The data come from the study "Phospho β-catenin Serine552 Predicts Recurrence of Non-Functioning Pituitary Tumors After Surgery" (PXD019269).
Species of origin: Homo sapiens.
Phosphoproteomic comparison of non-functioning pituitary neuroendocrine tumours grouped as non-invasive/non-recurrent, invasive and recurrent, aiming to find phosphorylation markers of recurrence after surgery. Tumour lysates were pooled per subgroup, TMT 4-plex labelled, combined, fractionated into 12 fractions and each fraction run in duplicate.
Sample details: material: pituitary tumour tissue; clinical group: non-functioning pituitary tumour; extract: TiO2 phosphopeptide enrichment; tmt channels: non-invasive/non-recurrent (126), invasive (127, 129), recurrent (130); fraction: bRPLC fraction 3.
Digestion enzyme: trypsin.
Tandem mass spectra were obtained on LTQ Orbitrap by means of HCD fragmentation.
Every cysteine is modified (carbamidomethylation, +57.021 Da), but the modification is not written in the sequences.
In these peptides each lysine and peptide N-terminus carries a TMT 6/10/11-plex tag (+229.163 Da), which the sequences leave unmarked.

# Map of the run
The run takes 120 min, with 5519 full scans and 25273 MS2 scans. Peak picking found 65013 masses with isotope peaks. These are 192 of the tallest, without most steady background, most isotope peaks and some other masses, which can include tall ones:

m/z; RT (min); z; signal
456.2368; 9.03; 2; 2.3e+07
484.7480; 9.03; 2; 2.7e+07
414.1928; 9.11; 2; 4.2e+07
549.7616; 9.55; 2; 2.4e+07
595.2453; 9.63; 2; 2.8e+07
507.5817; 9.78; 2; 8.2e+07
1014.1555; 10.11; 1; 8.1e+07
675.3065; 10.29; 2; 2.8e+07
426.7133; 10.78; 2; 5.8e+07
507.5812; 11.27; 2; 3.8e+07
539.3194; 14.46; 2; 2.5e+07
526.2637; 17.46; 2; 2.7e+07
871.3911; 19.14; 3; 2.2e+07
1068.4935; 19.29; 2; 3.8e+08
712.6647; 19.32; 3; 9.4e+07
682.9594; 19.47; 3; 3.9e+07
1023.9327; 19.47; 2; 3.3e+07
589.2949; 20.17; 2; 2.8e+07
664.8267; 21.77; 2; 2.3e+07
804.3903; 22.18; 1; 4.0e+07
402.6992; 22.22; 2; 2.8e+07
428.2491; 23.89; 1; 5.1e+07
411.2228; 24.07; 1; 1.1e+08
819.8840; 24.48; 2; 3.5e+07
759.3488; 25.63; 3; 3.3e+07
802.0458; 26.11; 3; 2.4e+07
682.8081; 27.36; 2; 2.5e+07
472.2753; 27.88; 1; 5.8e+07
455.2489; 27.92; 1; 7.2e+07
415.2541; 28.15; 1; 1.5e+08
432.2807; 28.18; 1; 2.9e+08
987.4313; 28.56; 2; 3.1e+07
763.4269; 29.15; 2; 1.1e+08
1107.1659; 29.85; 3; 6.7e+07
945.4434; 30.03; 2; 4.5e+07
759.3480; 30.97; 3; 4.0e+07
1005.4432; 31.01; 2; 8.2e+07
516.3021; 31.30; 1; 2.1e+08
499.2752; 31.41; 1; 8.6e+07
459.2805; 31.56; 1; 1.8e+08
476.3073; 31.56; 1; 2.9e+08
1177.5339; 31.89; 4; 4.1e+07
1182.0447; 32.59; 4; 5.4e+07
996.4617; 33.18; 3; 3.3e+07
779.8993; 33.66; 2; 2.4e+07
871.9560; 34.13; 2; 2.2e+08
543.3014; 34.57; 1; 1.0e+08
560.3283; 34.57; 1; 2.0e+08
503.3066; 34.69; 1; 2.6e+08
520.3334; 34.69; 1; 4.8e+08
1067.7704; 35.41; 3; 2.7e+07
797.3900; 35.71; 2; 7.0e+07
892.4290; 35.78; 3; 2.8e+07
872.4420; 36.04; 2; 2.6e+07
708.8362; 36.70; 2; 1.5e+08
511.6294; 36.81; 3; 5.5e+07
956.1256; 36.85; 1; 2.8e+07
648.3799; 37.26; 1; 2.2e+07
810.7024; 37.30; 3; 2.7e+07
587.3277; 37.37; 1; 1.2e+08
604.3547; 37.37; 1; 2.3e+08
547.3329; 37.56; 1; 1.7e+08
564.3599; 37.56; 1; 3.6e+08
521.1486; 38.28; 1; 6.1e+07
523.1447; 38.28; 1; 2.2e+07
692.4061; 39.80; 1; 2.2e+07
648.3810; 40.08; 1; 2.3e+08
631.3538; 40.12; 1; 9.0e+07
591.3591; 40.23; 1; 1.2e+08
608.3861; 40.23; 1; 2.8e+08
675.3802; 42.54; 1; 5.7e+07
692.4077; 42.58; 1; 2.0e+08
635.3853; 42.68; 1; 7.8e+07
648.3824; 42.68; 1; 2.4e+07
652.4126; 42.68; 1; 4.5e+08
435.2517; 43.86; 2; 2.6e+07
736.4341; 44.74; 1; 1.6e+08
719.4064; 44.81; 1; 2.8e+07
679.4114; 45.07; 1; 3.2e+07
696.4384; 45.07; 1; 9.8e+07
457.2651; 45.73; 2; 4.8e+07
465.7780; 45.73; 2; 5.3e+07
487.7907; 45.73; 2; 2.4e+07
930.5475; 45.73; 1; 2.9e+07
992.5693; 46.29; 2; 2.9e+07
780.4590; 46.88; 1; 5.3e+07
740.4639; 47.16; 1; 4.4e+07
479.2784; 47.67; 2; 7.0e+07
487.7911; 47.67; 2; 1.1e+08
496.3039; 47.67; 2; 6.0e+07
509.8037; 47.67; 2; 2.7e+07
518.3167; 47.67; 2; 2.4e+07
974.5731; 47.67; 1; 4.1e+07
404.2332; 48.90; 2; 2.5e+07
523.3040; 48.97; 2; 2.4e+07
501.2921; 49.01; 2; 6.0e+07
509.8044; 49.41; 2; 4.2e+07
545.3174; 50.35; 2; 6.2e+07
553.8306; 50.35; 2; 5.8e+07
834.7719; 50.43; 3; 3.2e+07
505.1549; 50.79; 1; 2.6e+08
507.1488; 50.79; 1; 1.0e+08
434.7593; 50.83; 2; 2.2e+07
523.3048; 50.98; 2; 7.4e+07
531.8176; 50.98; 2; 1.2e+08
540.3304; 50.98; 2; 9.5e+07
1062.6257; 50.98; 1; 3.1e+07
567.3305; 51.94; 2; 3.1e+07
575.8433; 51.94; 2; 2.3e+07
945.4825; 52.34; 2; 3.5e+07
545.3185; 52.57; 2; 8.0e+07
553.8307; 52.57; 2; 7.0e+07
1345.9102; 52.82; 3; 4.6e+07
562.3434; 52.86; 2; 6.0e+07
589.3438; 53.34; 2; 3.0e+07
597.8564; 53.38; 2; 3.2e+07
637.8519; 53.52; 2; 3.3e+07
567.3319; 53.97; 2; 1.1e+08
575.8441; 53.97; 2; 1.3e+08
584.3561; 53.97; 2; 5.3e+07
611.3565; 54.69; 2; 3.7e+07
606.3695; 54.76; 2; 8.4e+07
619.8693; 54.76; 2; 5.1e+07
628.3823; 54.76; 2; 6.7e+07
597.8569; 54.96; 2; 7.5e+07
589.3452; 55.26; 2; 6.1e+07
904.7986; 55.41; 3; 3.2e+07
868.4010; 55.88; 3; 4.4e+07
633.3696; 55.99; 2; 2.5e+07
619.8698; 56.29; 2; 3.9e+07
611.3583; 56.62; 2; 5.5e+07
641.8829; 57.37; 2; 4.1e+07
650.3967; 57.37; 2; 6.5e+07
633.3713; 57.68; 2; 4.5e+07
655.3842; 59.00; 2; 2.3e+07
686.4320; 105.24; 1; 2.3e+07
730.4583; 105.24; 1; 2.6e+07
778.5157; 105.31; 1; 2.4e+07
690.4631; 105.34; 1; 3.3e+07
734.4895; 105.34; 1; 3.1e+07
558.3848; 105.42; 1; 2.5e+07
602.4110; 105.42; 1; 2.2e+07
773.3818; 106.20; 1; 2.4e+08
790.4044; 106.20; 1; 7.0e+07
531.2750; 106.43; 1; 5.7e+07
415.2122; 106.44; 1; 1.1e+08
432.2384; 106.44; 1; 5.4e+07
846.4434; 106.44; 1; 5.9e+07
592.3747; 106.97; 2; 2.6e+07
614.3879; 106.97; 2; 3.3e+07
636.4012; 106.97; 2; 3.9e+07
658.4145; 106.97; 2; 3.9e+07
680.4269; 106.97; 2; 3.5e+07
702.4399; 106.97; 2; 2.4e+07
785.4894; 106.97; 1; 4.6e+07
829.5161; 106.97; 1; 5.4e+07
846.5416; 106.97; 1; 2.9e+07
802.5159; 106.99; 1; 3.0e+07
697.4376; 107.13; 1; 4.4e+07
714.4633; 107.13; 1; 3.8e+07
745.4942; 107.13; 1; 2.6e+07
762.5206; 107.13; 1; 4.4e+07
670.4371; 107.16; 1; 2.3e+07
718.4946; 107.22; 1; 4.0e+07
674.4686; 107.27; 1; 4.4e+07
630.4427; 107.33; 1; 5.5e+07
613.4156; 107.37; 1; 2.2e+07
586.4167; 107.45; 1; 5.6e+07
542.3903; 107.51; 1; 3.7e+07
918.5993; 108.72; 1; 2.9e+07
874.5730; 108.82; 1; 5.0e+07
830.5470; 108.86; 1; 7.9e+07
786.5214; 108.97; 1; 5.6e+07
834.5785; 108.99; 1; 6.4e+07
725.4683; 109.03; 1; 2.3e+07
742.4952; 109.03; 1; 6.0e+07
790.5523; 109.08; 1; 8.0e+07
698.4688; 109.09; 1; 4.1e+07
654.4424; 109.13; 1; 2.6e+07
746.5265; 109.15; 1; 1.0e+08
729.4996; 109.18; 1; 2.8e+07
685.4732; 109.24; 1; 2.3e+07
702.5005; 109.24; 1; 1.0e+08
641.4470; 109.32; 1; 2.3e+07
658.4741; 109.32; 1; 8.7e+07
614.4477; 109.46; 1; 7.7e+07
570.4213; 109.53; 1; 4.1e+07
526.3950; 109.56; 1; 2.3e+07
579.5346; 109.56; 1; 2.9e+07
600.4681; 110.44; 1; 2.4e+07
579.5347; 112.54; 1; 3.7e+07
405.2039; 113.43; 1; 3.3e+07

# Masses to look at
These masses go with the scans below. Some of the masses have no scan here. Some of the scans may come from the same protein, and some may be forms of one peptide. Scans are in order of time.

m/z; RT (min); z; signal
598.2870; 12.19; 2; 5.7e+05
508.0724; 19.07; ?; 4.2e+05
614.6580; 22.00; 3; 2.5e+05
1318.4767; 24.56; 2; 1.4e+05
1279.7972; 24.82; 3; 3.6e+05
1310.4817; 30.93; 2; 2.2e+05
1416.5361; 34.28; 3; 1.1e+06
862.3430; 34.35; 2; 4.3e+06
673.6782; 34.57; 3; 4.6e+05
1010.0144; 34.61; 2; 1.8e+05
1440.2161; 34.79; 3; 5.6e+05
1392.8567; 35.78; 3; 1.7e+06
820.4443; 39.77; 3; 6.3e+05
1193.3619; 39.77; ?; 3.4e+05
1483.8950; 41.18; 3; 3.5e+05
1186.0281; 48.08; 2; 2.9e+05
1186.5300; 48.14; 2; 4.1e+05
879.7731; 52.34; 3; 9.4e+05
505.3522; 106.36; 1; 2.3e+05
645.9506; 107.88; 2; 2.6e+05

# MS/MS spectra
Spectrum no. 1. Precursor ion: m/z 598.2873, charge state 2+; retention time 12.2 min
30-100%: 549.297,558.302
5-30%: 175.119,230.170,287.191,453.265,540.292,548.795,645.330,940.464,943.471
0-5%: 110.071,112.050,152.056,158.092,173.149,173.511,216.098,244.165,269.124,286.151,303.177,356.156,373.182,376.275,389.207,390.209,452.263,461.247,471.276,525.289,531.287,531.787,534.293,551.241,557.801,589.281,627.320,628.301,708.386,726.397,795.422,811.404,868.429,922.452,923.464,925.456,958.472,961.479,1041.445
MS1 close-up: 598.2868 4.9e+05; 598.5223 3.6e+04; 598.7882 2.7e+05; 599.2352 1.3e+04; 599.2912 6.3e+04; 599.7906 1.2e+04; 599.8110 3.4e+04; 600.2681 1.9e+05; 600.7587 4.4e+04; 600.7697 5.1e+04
Likeliest peptide: GPS(+79.97)PSASQR
Confidence in the match: 99%
Could also be: nothing close
Assigned peaks: y1-NH3 (158.092), y1 (175.119), int(SQ) (216.098), intact tag (230.170), y2-NH3 (286.151), b1 (287.191), y2 (303.177), y3-NH3 (373.182), y3 (390.209), b3-H3PO4 (453.265), y4 (461.247), prec-H3PO4++ (549.297), b3 (551.241), prec-H2O++ (589.281), y6-H2O (627.320), y6-NH3 (628.301), y6 (645.330), b6-H3PO4 (708.386), b7-H3PO4 (795.422), y8-H3PO4 (811.404)

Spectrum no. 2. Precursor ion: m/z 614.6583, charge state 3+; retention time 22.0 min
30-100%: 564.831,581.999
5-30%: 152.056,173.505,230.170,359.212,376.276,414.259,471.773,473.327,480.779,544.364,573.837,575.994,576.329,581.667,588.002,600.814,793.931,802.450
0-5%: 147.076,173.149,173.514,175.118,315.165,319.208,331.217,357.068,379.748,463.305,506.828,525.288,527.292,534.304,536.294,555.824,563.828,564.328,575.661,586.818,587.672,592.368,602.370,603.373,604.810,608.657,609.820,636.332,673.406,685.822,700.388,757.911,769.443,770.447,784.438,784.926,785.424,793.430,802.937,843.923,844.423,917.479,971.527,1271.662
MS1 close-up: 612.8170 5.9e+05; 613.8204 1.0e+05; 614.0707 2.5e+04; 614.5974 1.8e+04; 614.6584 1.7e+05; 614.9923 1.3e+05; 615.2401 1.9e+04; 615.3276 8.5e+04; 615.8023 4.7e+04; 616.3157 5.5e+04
Likeliest peptide: GKNS(+79.97)DEEAPK
Confidence in the match: 99%
Could also be: nothing close
Assigned peaks: intact tag (230.170), y1 (376.276), b3++ (379.748), b4-H3PO4++ (414.259), b5-H3PO4++ (471.773), y2 (473.327), b6-H3PO4++ (536.294), y3 (544.364), prec-H3PO4+++ (581.999), b7-H3PO4++ (600.814), prec-H2O+++ (608.657), b8-H3PO4++ (636.332), y4 (673.406), y5-H2O (784.438), y5-NH3 (785.424), y5 (802.450), y6 (917.479), b8-H3PO4 (1271.662)

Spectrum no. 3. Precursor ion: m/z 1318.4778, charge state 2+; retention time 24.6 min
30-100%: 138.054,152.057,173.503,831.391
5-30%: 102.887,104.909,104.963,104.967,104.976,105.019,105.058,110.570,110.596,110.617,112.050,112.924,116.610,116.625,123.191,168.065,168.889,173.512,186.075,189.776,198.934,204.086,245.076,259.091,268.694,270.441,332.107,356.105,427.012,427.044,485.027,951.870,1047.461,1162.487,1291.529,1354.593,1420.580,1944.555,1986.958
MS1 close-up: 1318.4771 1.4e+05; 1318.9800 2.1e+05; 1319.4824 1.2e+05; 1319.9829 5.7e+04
Likeliest peptide: EVEEDSEDEEM(+15.99)SEDEEDDSSG
Confidence in the match: 85%
Could also be: nothing close
Assigned peaks: b5 (831.391), b7 (1047.461), b8 (1162.487), b9 (1291.529), b10 (1420.580)

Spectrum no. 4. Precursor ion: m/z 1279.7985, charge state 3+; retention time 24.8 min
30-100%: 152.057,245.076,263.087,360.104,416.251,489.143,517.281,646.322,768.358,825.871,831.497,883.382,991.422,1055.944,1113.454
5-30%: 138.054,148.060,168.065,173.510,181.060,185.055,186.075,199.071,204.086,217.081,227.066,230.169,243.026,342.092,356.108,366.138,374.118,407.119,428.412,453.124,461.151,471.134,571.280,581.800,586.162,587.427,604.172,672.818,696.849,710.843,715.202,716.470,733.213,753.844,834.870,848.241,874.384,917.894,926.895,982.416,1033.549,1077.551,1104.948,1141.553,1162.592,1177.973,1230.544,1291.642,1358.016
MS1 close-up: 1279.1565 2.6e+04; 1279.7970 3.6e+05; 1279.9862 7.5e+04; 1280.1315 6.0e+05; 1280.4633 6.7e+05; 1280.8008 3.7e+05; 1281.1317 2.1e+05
Likeliest peptide: KEDSDEEEDDDSEEDEEDDEDEDEDEDE
Confidence in the match: 99%
Could also be: nothing close
Assigned peaks: y1 (148.060), int(SE-H2O) (199.071), int(SE) (217.081), intact tag (230.169), y2-H2O (245.076), y2 (263.087), int(EDD-H2O) (342.092), int(EDD) (360.104), y3-H2O (374.118), b3++ (416.251), int(SDEE) (461.151), y4-H2O (489.143), b5++ (517.281), b6++ (581.800), b1 (587.427), b7++ (646.322), b8++ (710.843), b2 (716.470), y6-H2O (733.213), b9++ (768.358), b10++ (825.871), b3 (831.497), b11-H2O++ (874.384), b11++ (883.382), b12-H2O++ (917.894), b12++ (926.895), b13-H2O++ (982.416), b13++ (991.422), b5 (1033.549), b14++ (1055.944), b15-NH3++ (1104.948), b15++ (1113.454), b6 (1162.592), b16++ (1177.973), b7 (1291.642)

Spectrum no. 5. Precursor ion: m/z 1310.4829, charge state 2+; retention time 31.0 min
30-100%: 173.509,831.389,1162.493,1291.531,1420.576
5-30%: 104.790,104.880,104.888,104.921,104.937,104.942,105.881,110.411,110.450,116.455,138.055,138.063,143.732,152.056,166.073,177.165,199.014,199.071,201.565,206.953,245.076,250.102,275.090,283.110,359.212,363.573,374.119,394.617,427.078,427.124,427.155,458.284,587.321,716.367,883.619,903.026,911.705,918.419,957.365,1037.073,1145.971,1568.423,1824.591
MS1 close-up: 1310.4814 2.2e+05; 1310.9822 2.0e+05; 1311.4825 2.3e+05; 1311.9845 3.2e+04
Compared with scan 3, this peptide measures about 15.99 Da lighter. The peaks in common include scan 3's b5, b8, b9 and b10.
Likeliest peptide: EVEEDSEDEEMSEDEEDDSSG
Confidence in the match: 99%
Could also be: nothing close
Assigned peaks: y3 (250.102), b1 (359.212), int(EED) (374.119), b2 (458.284), b3 (587.321), b4 (716.367), b5 (831.389), b6 (918.419), b8 (1162.493), b9 (1291.531), b10 (1420.576)

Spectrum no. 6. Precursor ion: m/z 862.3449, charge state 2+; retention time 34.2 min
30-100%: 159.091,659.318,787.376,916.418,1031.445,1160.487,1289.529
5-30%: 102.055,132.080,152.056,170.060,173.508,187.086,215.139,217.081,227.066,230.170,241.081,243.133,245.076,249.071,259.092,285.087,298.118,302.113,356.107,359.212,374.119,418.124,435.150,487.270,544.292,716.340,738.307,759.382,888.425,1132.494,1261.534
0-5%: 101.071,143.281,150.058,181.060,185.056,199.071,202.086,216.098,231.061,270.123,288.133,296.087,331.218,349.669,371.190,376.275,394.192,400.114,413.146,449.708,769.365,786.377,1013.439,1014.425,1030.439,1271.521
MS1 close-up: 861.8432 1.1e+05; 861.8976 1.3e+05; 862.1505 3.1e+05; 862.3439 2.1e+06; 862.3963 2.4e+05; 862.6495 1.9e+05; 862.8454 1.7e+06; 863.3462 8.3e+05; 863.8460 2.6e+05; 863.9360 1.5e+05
Likeliest peptide: EQGDGAEDEEWDD
Confidence in the match: 99%
Could also be: nothing close
Assigned peaks: imm(Q) (101.071), imm(E) (102.055), imm(W) (159.091), int(ED-CO) (217.081), int(ED-H2O) (227.066), intact tag (230.170), y2-H2O (231.061), int(EE-H2O) (241.081), int(ED) (245.076), y2 (249.071), int(EE) (259.092), int(WD) (302.113), a1 (331.218), int(EDE-H2O) (356.107), b1 (359.212), int(EDE) (374.119), y3 (435.150), b2 (487.270), b3 (544.292), b4 (659.318), b5 (716.340), a6 (759.382), b6-H2O (769.365), b6 (787.376), a7 (888.425), b7 (916.418), b8-H2O (1013.439), b8-NH3 (1014.425), b8 (1031.445), a9 (1132.494), b9 (1160.487), a10 (1261.534), b10-H2O (1271.521), b10 (1289.529)

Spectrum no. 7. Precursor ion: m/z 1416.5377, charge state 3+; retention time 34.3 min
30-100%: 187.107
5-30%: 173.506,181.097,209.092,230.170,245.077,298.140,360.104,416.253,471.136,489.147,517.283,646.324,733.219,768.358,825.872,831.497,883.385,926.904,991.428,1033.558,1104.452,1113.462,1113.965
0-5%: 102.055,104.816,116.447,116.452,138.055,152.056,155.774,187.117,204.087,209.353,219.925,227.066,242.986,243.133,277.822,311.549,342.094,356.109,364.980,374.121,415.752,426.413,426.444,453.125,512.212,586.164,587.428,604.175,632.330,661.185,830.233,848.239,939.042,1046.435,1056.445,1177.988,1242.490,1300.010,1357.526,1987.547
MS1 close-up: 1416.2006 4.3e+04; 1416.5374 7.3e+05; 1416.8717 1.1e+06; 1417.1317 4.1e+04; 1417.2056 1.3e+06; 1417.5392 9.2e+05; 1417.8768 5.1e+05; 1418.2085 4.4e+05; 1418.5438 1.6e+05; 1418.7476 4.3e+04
Compared with scan 4, this peptide measures about 410.22 Da heavier. Shared peaks include scan 4's b7++, b9++, b10++, b11++, b12++, b13++, b15++ and b16++.
Likeliest peptide: KEDSDEEEDDDSEEDEEDDEDEDEDEDEIEPA
Confidence in the match: 99%
Could also be: nothing close
Assigned peaks: imm(E) (102.055), y2 (187.107), int(ED-H2O) (227.066), intact tag (230.170), int(EI) (243.133), int(ED) (245.077), y3-H2O (298.140), int(EDD-H2O) (342.094), int(DEE-H2O) (356.109), int(EDD) (360.104), int(DEE) (374.121), b3++ (416.253), int(EEDD) (489.147), b5++ (517.283), b1 (587.428), b7++ (646.324), b9++ (768.358), b10++ (825.872), b3 (831.497), b11++ (883.385), b12++ (926.904), b13++ (991.428), b5 (1033.558), b15-H2O++ (1104.452), b15++ (1113.462), b15++ 13C (1113.965), b16++ (1177.988), b17++ (1242.490), b18++ (1300.010), b19++ (1357.526)

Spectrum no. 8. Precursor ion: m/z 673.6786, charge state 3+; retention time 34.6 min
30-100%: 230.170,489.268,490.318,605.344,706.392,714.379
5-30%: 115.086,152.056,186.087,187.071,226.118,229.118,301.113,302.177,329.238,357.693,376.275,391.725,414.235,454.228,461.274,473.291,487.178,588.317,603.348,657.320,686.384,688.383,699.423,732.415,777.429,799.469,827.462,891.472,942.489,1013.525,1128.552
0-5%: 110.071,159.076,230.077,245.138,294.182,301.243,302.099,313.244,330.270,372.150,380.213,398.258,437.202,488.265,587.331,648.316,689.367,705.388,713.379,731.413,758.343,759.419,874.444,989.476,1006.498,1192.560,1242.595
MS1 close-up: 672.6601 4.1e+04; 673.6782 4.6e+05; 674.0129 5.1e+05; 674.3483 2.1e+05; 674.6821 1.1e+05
Likeliest peptide: VCPQIDADNATDNK
Confidence in the match: 99%
Could also be: nothing close
Assigned peaks: int(DA-CO) (159.076), int(NA) (186.087), int(DA) (187.071), int(PQ) (226.118), int(ID) (229.118), int(DN) (230.077), intact tag (230.170), int(ADN) (301.113), a1 (301.243), int(DAD) (302.099), b1 (329.238), int(ADNA) (372.150), y1 (376.275), y5-H2O++ (380.213), int(PQID) (454.228), a2 (461.274), y2-NH3 (473.291), b2 (489.268), y2 (490.318), y3-H2O (587.331), y3-NH3 (588.317), y3 (605.344), a4 (686.384), y4-H2O (688.383), y4-NH3 (689.367), y4 (706.392), b4 (714.379), y5-H2O (759.419), y5 (777.429), a5 (799.469), b5 (827.462), y6-NH3 (874.444), y6 (891.472), b6 (942.489), y7-NH3 (989.476), y7 (1006.498), b7 (1013.525), b8 (1128.552), y9 (1192.560), b9 (1242.595)

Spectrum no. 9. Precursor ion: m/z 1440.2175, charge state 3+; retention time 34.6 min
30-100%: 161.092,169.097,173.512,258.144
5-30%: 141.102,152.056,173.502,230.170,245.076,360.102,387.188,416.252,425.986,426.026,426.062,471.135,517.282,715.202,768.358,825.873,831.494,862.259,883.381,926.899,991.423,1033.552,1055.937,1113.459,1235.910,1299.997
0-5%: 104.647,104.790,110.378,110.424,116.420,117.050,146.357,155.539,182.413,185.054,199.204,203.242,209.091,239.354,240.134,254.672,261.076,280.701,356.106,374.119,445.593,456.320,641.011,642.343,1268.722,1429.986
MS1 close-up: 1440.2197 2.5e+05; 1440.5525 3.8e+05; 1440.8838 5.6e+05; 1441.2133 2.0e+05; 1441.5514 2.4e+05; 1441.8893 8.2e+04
Compared with scan 7, the neutral mass is about 71.04 Da heavier. The peaks in common include that scan's b5++, b9++, b10++, b11++, b12++, b13++, b15++ and b18++. Shifted by that mass: scan 7's y2 to 258.144 (y3 here).
Likeliest peptide: KEDSDEEEDDDSEEDEEDDEDEDEDEDEIEPAA
Confidence in the match: 90%
Could also be: nothing close
Assigned peaks: int(PA-CO) (141.102), y2 (161.092), int(PA) (169.097), intact tag (230.170), y3-H2O (240.134), int(ED) (245.076), y3 (258.144), int(DEE-H2O) (356.106), int(EDD) (360.102), int(DEE) (374.119), y4 (387.188), b3++ (416.252), b5++ (517.282), b9++ (768.358), b10++ (825.873), b3 (831.494), b11++ (883.381), b12++ (926.899), b13++ (991.423), b5 (1033.552), b14++ (1055.937), b15++ (1113.459), b18++ (1299.997)

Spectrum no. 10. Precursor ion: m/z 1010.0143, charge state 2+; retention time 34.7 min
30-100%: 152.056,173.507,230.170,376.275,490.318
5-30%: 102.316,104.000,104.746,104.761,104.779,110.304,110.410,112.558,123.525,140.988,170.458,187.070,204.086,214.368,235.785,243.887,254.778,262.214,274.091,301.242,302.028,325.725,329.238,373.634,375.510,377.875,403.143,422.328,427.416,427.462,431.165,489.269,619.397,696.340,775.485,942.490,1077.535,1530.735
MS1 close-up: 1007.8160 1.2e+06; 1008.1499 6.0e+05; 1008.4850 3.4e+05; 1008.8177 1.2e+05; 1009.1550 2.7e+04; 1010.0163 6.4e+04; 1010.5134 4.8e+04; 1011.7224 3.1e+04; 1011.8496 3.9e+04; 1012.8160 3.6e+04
Same neutral mass as scan 8, at another charge and at about the same time. Recurring here: scan 8's b1, b2, b6, y1 and y2.
Likeliest peptide: VCPQIDADNATDNK
Confidence in the match: 90%
Could also be: nothing close
Assigned peaks: intact tag (230.170), a1 (301.242), b1 (329.238), y1 (376.275), b2 (489.269), y2 (490.318), b6 (942.490), y8 (1077.535)

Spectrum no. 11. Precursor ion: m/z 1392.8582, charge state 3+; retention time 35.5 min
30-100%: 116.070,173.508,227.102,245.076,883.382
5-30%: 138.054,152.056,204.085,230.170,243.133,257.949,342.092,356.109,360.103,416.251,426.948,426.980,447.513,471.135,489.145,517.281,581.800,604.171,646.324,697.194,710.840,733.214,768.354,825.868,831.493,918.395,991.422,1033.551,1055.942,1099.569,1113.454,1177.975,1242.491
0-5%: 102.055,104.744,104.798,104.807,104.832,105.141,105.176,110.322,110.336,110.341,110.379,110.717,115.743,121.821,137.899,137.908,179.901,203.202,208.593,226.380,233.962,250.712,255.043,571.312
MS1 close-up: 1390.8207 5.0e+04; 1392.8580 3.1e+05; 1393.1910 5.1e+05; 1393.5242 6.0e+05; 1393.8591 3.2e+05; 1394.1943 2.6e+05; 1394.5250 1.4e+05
Relative to scan 7, the neutral mass is about 71.04 Da lighter. Recurring here: scan 7's b7++, b9++, b10++, b11++, b13++, b15++, b16++ and b17++. Moved by the same mass: that scan's y2 to 116.070 (y1 here).
Likeliest peptide: KEDSDEEEDDDSEEDEEDDEDEDEDEDEIEP
Confidence in the match: 90%
Could also be: nothing close
Assigned peaks: imm(E) (102.055), y1 (116.070), y2-H2O (227.102), intact tag (230.170), int(EI) (243.133), int(ED) (245.076), int(EDD-H2O) (342.092), int(EDD) (360.103), b3++ (416.251), int(EEDD) (489.145), b5++ (517.281), b6++ (581.800), b7++ (646.324), b8++ (710.840), b9++ (768.354), b10++ (825.868), b3 (831.493), b11++ (883.382), b12-NH3++ (918.395), b13++ (991.422), b5 (1033.551), b14++ (1055.942), b15++ (1113.454), b16++ (1177.975), b17++ (1242.491)

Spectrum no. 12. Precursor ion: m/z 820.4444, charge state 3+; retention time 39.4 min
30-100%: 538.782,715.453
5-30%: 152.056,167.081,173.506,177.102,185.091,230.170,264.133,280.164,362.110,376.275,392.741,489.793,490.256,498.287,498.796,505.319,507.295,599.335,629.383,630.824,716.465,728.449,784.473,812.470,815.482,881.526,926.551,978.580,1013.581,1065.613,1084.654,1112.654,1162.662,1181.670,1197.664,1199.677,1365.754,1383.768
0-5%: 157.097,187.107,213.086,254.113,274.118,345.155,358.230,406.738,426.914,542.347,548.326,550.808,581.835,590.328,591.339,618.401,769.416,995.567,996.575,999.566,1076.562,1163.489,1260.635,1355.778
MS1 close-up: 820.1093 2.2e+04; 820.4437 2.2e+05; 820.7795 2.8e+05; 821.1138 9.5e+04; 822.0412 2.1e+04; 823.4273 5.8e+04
Likeliest peptide: GAARVS(+79.97)PISESVLARLS(+79.97)K
Confidence in the match: 45%
Could also be: GAARVSPISES(+79.97)VLARLS(+79.97)K (prob. 35%); GAARVSPIS(+79.97)ESVLARLS(+79.97)K (prob. 5%)
These differ only in where the modification sits.
Assigned peaks under the best match: intact tag (230.170), b2 (358.230), y1 (376.275), y4++ (406.738), y6-H2O++ (489.793), y6++ (498.796), y7++ (548.326), b10-H3PO4++ (590.328), b10-NH3++ (630.824), y4 (812.470), y6-H2O (978.580), y6 (996.575), b10-NH3 (1260.635), b12-H3PO4 (1365.754)

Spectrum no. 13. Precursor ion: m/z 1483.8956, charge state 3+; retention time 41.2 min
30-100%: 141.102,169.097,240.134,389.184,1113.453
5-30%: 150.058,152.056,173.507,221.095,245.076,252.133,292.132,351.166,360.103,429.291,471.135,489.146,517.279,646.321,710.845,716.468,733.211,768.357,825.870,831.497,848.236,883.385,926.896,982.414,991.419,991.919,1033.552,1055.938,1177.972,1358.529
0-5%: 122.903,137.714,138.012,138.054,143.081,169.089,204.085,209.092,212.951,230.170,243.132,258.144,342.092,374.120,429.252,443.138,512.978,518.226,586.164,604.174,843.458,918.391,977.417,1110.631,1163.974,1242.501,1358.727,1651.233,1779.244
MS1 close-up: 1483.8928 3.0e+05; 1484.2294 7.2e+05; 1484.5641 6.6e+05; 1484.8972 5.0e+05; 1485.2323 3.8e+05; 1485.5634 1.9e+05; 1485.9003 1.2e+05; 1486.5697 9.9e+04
Compared with scan 9, this peptide measures about 131.03 Da heavier. Recurring here: that scan's b5++, b9++, b10++, b11++, b12++, b13++, b14++ and b15++. Shifted by that mass: that scan's y2 to 292.132 (y3 here), y3 to 389.184 (y4 here), y4 to 518.226 (y5 here).
Likeliest peptide: KEDSDEEEDDDSEEDEEDDEDEDEDEDEIEPAAM
Confidence in the match: 99%
Could also be: nothing close
Assigned peaks: int(PA-CO) (141.102), int(AA) (143.081), y1 (150.058), int(PA) (169.097), y2 (221.095), intact tag (230.170), int(PAA) (240.134), int(EI) (243.132), int(ED) (245.076), y3 (292.132), int(EDD-H2O) (342.092), int(EDD) (360.103), int(DEE) (374.120), y4 (389.184), int(EEDD) (489.146), b5++ (517.279), y5 (518.226), b7++ (646.321), b8++ (710.845), b2 (716.468), b9++ (768.357), b10++ (825.870), b3 (831.497), b11++ (883.385), b12-NH3++ (918.391), b12++ (926.896), b13-H2O++ (982.414), b13++ (991.419), b13++ 13C (991.919), b5 (1033.552), b14++ (1055.938), b15++ (1113.453), b16++ (1177.972), b17++ (1242.501)

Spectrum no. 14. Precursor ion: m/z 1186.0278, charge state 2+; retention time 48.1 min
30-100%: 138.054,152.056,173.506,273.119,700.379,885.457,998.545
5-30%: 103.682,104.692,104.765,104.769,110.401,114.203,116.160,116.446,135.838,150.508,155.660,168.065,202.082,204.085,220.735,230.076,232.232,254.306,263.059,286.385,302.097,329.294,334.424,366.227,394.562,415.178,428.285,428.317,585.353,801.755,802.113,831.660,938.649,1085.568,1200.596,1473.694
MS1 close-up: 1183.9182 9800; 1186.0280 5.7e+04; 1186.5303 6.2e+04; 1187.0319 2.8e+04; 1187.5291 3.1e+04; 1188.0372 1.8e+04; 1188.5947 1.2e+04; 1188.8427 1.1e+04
Likeliest peptide: NLQDGQISDTGDLGEDIAS(+79.97)N
Confidence in the match: 90%
Could also be: nothing close
Assigned peaks: y2-H3PO4 (202.082), y3-H3PO4 (273.119), int(GED) (302.097), int(DLGE) (415.178), b3 (585.353), b4 (700.379), b6 (885.457), b7 (998.545), b8 (1085.568), b9 (1200.596), b12 (1473.694)

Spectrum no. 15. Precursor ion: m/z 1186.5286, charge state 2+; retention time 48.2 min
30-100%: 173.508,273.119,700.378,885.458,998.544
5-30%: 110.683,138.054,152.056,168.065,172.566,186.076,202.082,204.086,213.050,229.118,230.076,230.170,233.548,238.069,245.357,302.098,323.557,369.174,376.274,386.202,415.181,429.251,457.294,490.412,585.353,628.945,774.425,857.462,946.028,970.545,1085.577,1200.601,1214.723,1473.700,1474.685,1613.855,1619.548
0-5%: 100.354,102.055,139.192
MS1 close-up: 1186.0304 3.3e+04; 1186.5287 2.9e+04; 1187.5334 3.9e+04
Likeliest peptide: NLQDGQISDTGDLGEDIAS(+79.97)N as its M+1 isotope
Confidence in the match: 99%
Could also be: nothing close
Assigned peaks: imm(E) (102.055), y2-H3PO4 (202.082), int(DL) (229.118), intact tag (230.170), y3-H3PO4 (273.119), int(GED) (302.098), y4-H3PO4 (386.202), int(DLGE) (415.181), b2 (457.294), b3 (585.353), b4 (700.378), a6 (857.462), b6 (885.458), a7 (970.545), b7 (998.544), b8 (1085.577), b9 (1200.601), b12 (1473.700)

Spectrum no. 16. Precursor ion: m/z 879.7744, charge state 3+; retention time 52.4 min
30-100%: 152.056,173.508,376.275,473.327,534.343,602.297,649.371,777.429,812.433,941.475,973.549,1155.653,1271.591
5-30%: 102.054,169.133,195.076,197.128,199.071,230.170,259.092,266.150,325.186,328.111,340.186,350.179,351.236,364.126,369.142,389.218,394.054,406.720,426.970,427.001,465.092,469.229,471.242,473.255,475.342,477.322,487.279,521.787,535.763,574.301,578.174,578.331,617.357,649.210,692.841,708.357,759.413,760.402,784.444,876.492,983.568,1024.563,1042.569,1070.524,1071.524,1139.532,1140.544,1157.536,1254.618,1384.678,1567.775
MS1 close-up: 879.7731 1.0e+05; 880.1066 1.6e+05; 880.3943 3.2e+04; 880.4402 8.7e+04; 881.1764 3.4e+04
Likeliest peptide: GGEEPIEESNILS(+79.97)PVQDGTK
Confidence in the match: 99%
Could also be: nothing close
Assigned peaks: imm(E) (102.054), int(PV-CO) (169.133), int(PV) (197.128), intact tag (230.170), int(EE) (259.092), y4++ (325.186), int(EPI) (340.186), int(S(+79.97)PV) (364.126), y1 (376.275), y5++ (389.218), int(EEPI) (469.229), b3 (473.255), y2 (477.322), y7++ (487.279), y8-H3PO4++ (521.787), y3 (534.343), a4 (574.301), y9-H3PO4++ (578.331), b4 (602.297), y4 (649.371), y5-H2O (759.413), y5-NH3 (760.402), y5 (777.429), b6 (812.433), y6 (876.492), b7 (941.475), y7 (973.549), y8-H3PO4 (1042.569), b8 (1070.524), b8 13C (1071.524), b9-H2O (1139.532), y8 (1140.544), y9-H3PO4 (1155.653), b10 (1271.591), b11 (1384.678)

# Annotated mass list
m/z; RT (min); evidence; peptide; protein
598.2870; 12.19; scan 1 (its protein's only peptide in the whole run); GPS(+79.97)PSASQR; SLX4 (rests on one peptide)
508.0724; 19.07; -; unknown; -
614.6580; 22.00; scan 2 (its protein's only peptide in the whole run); GKNS(+79.97)DEEAPK; ING4 (rests on one peptide)
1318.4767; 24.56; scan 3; EVEEDSEDEEM(+15.99)SEDEEDDSSG; NCL
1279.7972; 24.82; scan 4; KEDSDEEEDDDSEEDEEDDEDEDEDEDE; NCL
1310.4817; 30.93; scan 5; EVEEDSEDEEMSEDEEDDSSG; NCL
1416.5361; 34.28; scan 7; KEDSDEEEDDDSEEDEEDDEDEDEDEDEIEPA; NCL
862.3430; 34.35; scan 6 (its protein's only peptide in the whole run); EQGDGAEDEEWDD; ARPIN (rests on one peptide)
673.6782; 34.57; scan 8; VCPQIDADNATDNK; KIF21A
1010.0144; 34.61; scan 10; VCPQIDADNATDNK; KIF21A
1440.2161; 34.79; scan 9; KEDSDEEEDDDSEEDEEDDEDEDEDEDEIEPAA; NCL
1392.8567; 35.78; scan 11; KEDSDEEEDDDSEEDEEDDEDEDEDEDEIEP; NCL
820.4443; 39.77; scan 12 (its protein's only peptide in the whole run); GAARVS(+79.97)PISESVLARLS(+79.97)K (site uncertain); TPTE (rests on one peptide)
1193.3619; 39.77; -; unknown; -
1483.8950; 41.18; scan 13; KEDSDEEEDDDSEEDEEDDEDEDEDEDEIEPAAM; NCL
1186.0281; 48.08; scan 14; NLQDGQISDTGDLGEDIAS(+79.97)N; KIF21A
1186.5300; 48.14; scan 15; NLQDGQISDTGDLGEDIAS(+79.97)N as its M+1 isotope; KIF21A
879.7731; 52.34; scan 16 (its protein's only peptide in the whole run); GGEEPIEESNILS(+79.97)PVQDGTK; ITPR2 (rests on one peptide)
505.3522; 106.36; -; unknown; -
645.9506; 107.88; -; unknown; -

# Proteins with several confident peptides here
- Scans 3, 4, 5, 7, 9, 11 and 13: 6 peptides of Nucleolin (NCL, P19338). These scans cover residues 23-43 and 142-175 of its 710 residues.
- Scans 8, 10, 14 and 15: 2 peptides of Kinesin-like protein KIF21A (KIF21A, Q7Z4S6). These scans cover residues 239-252 and 1655-1674 of its 1674 residues.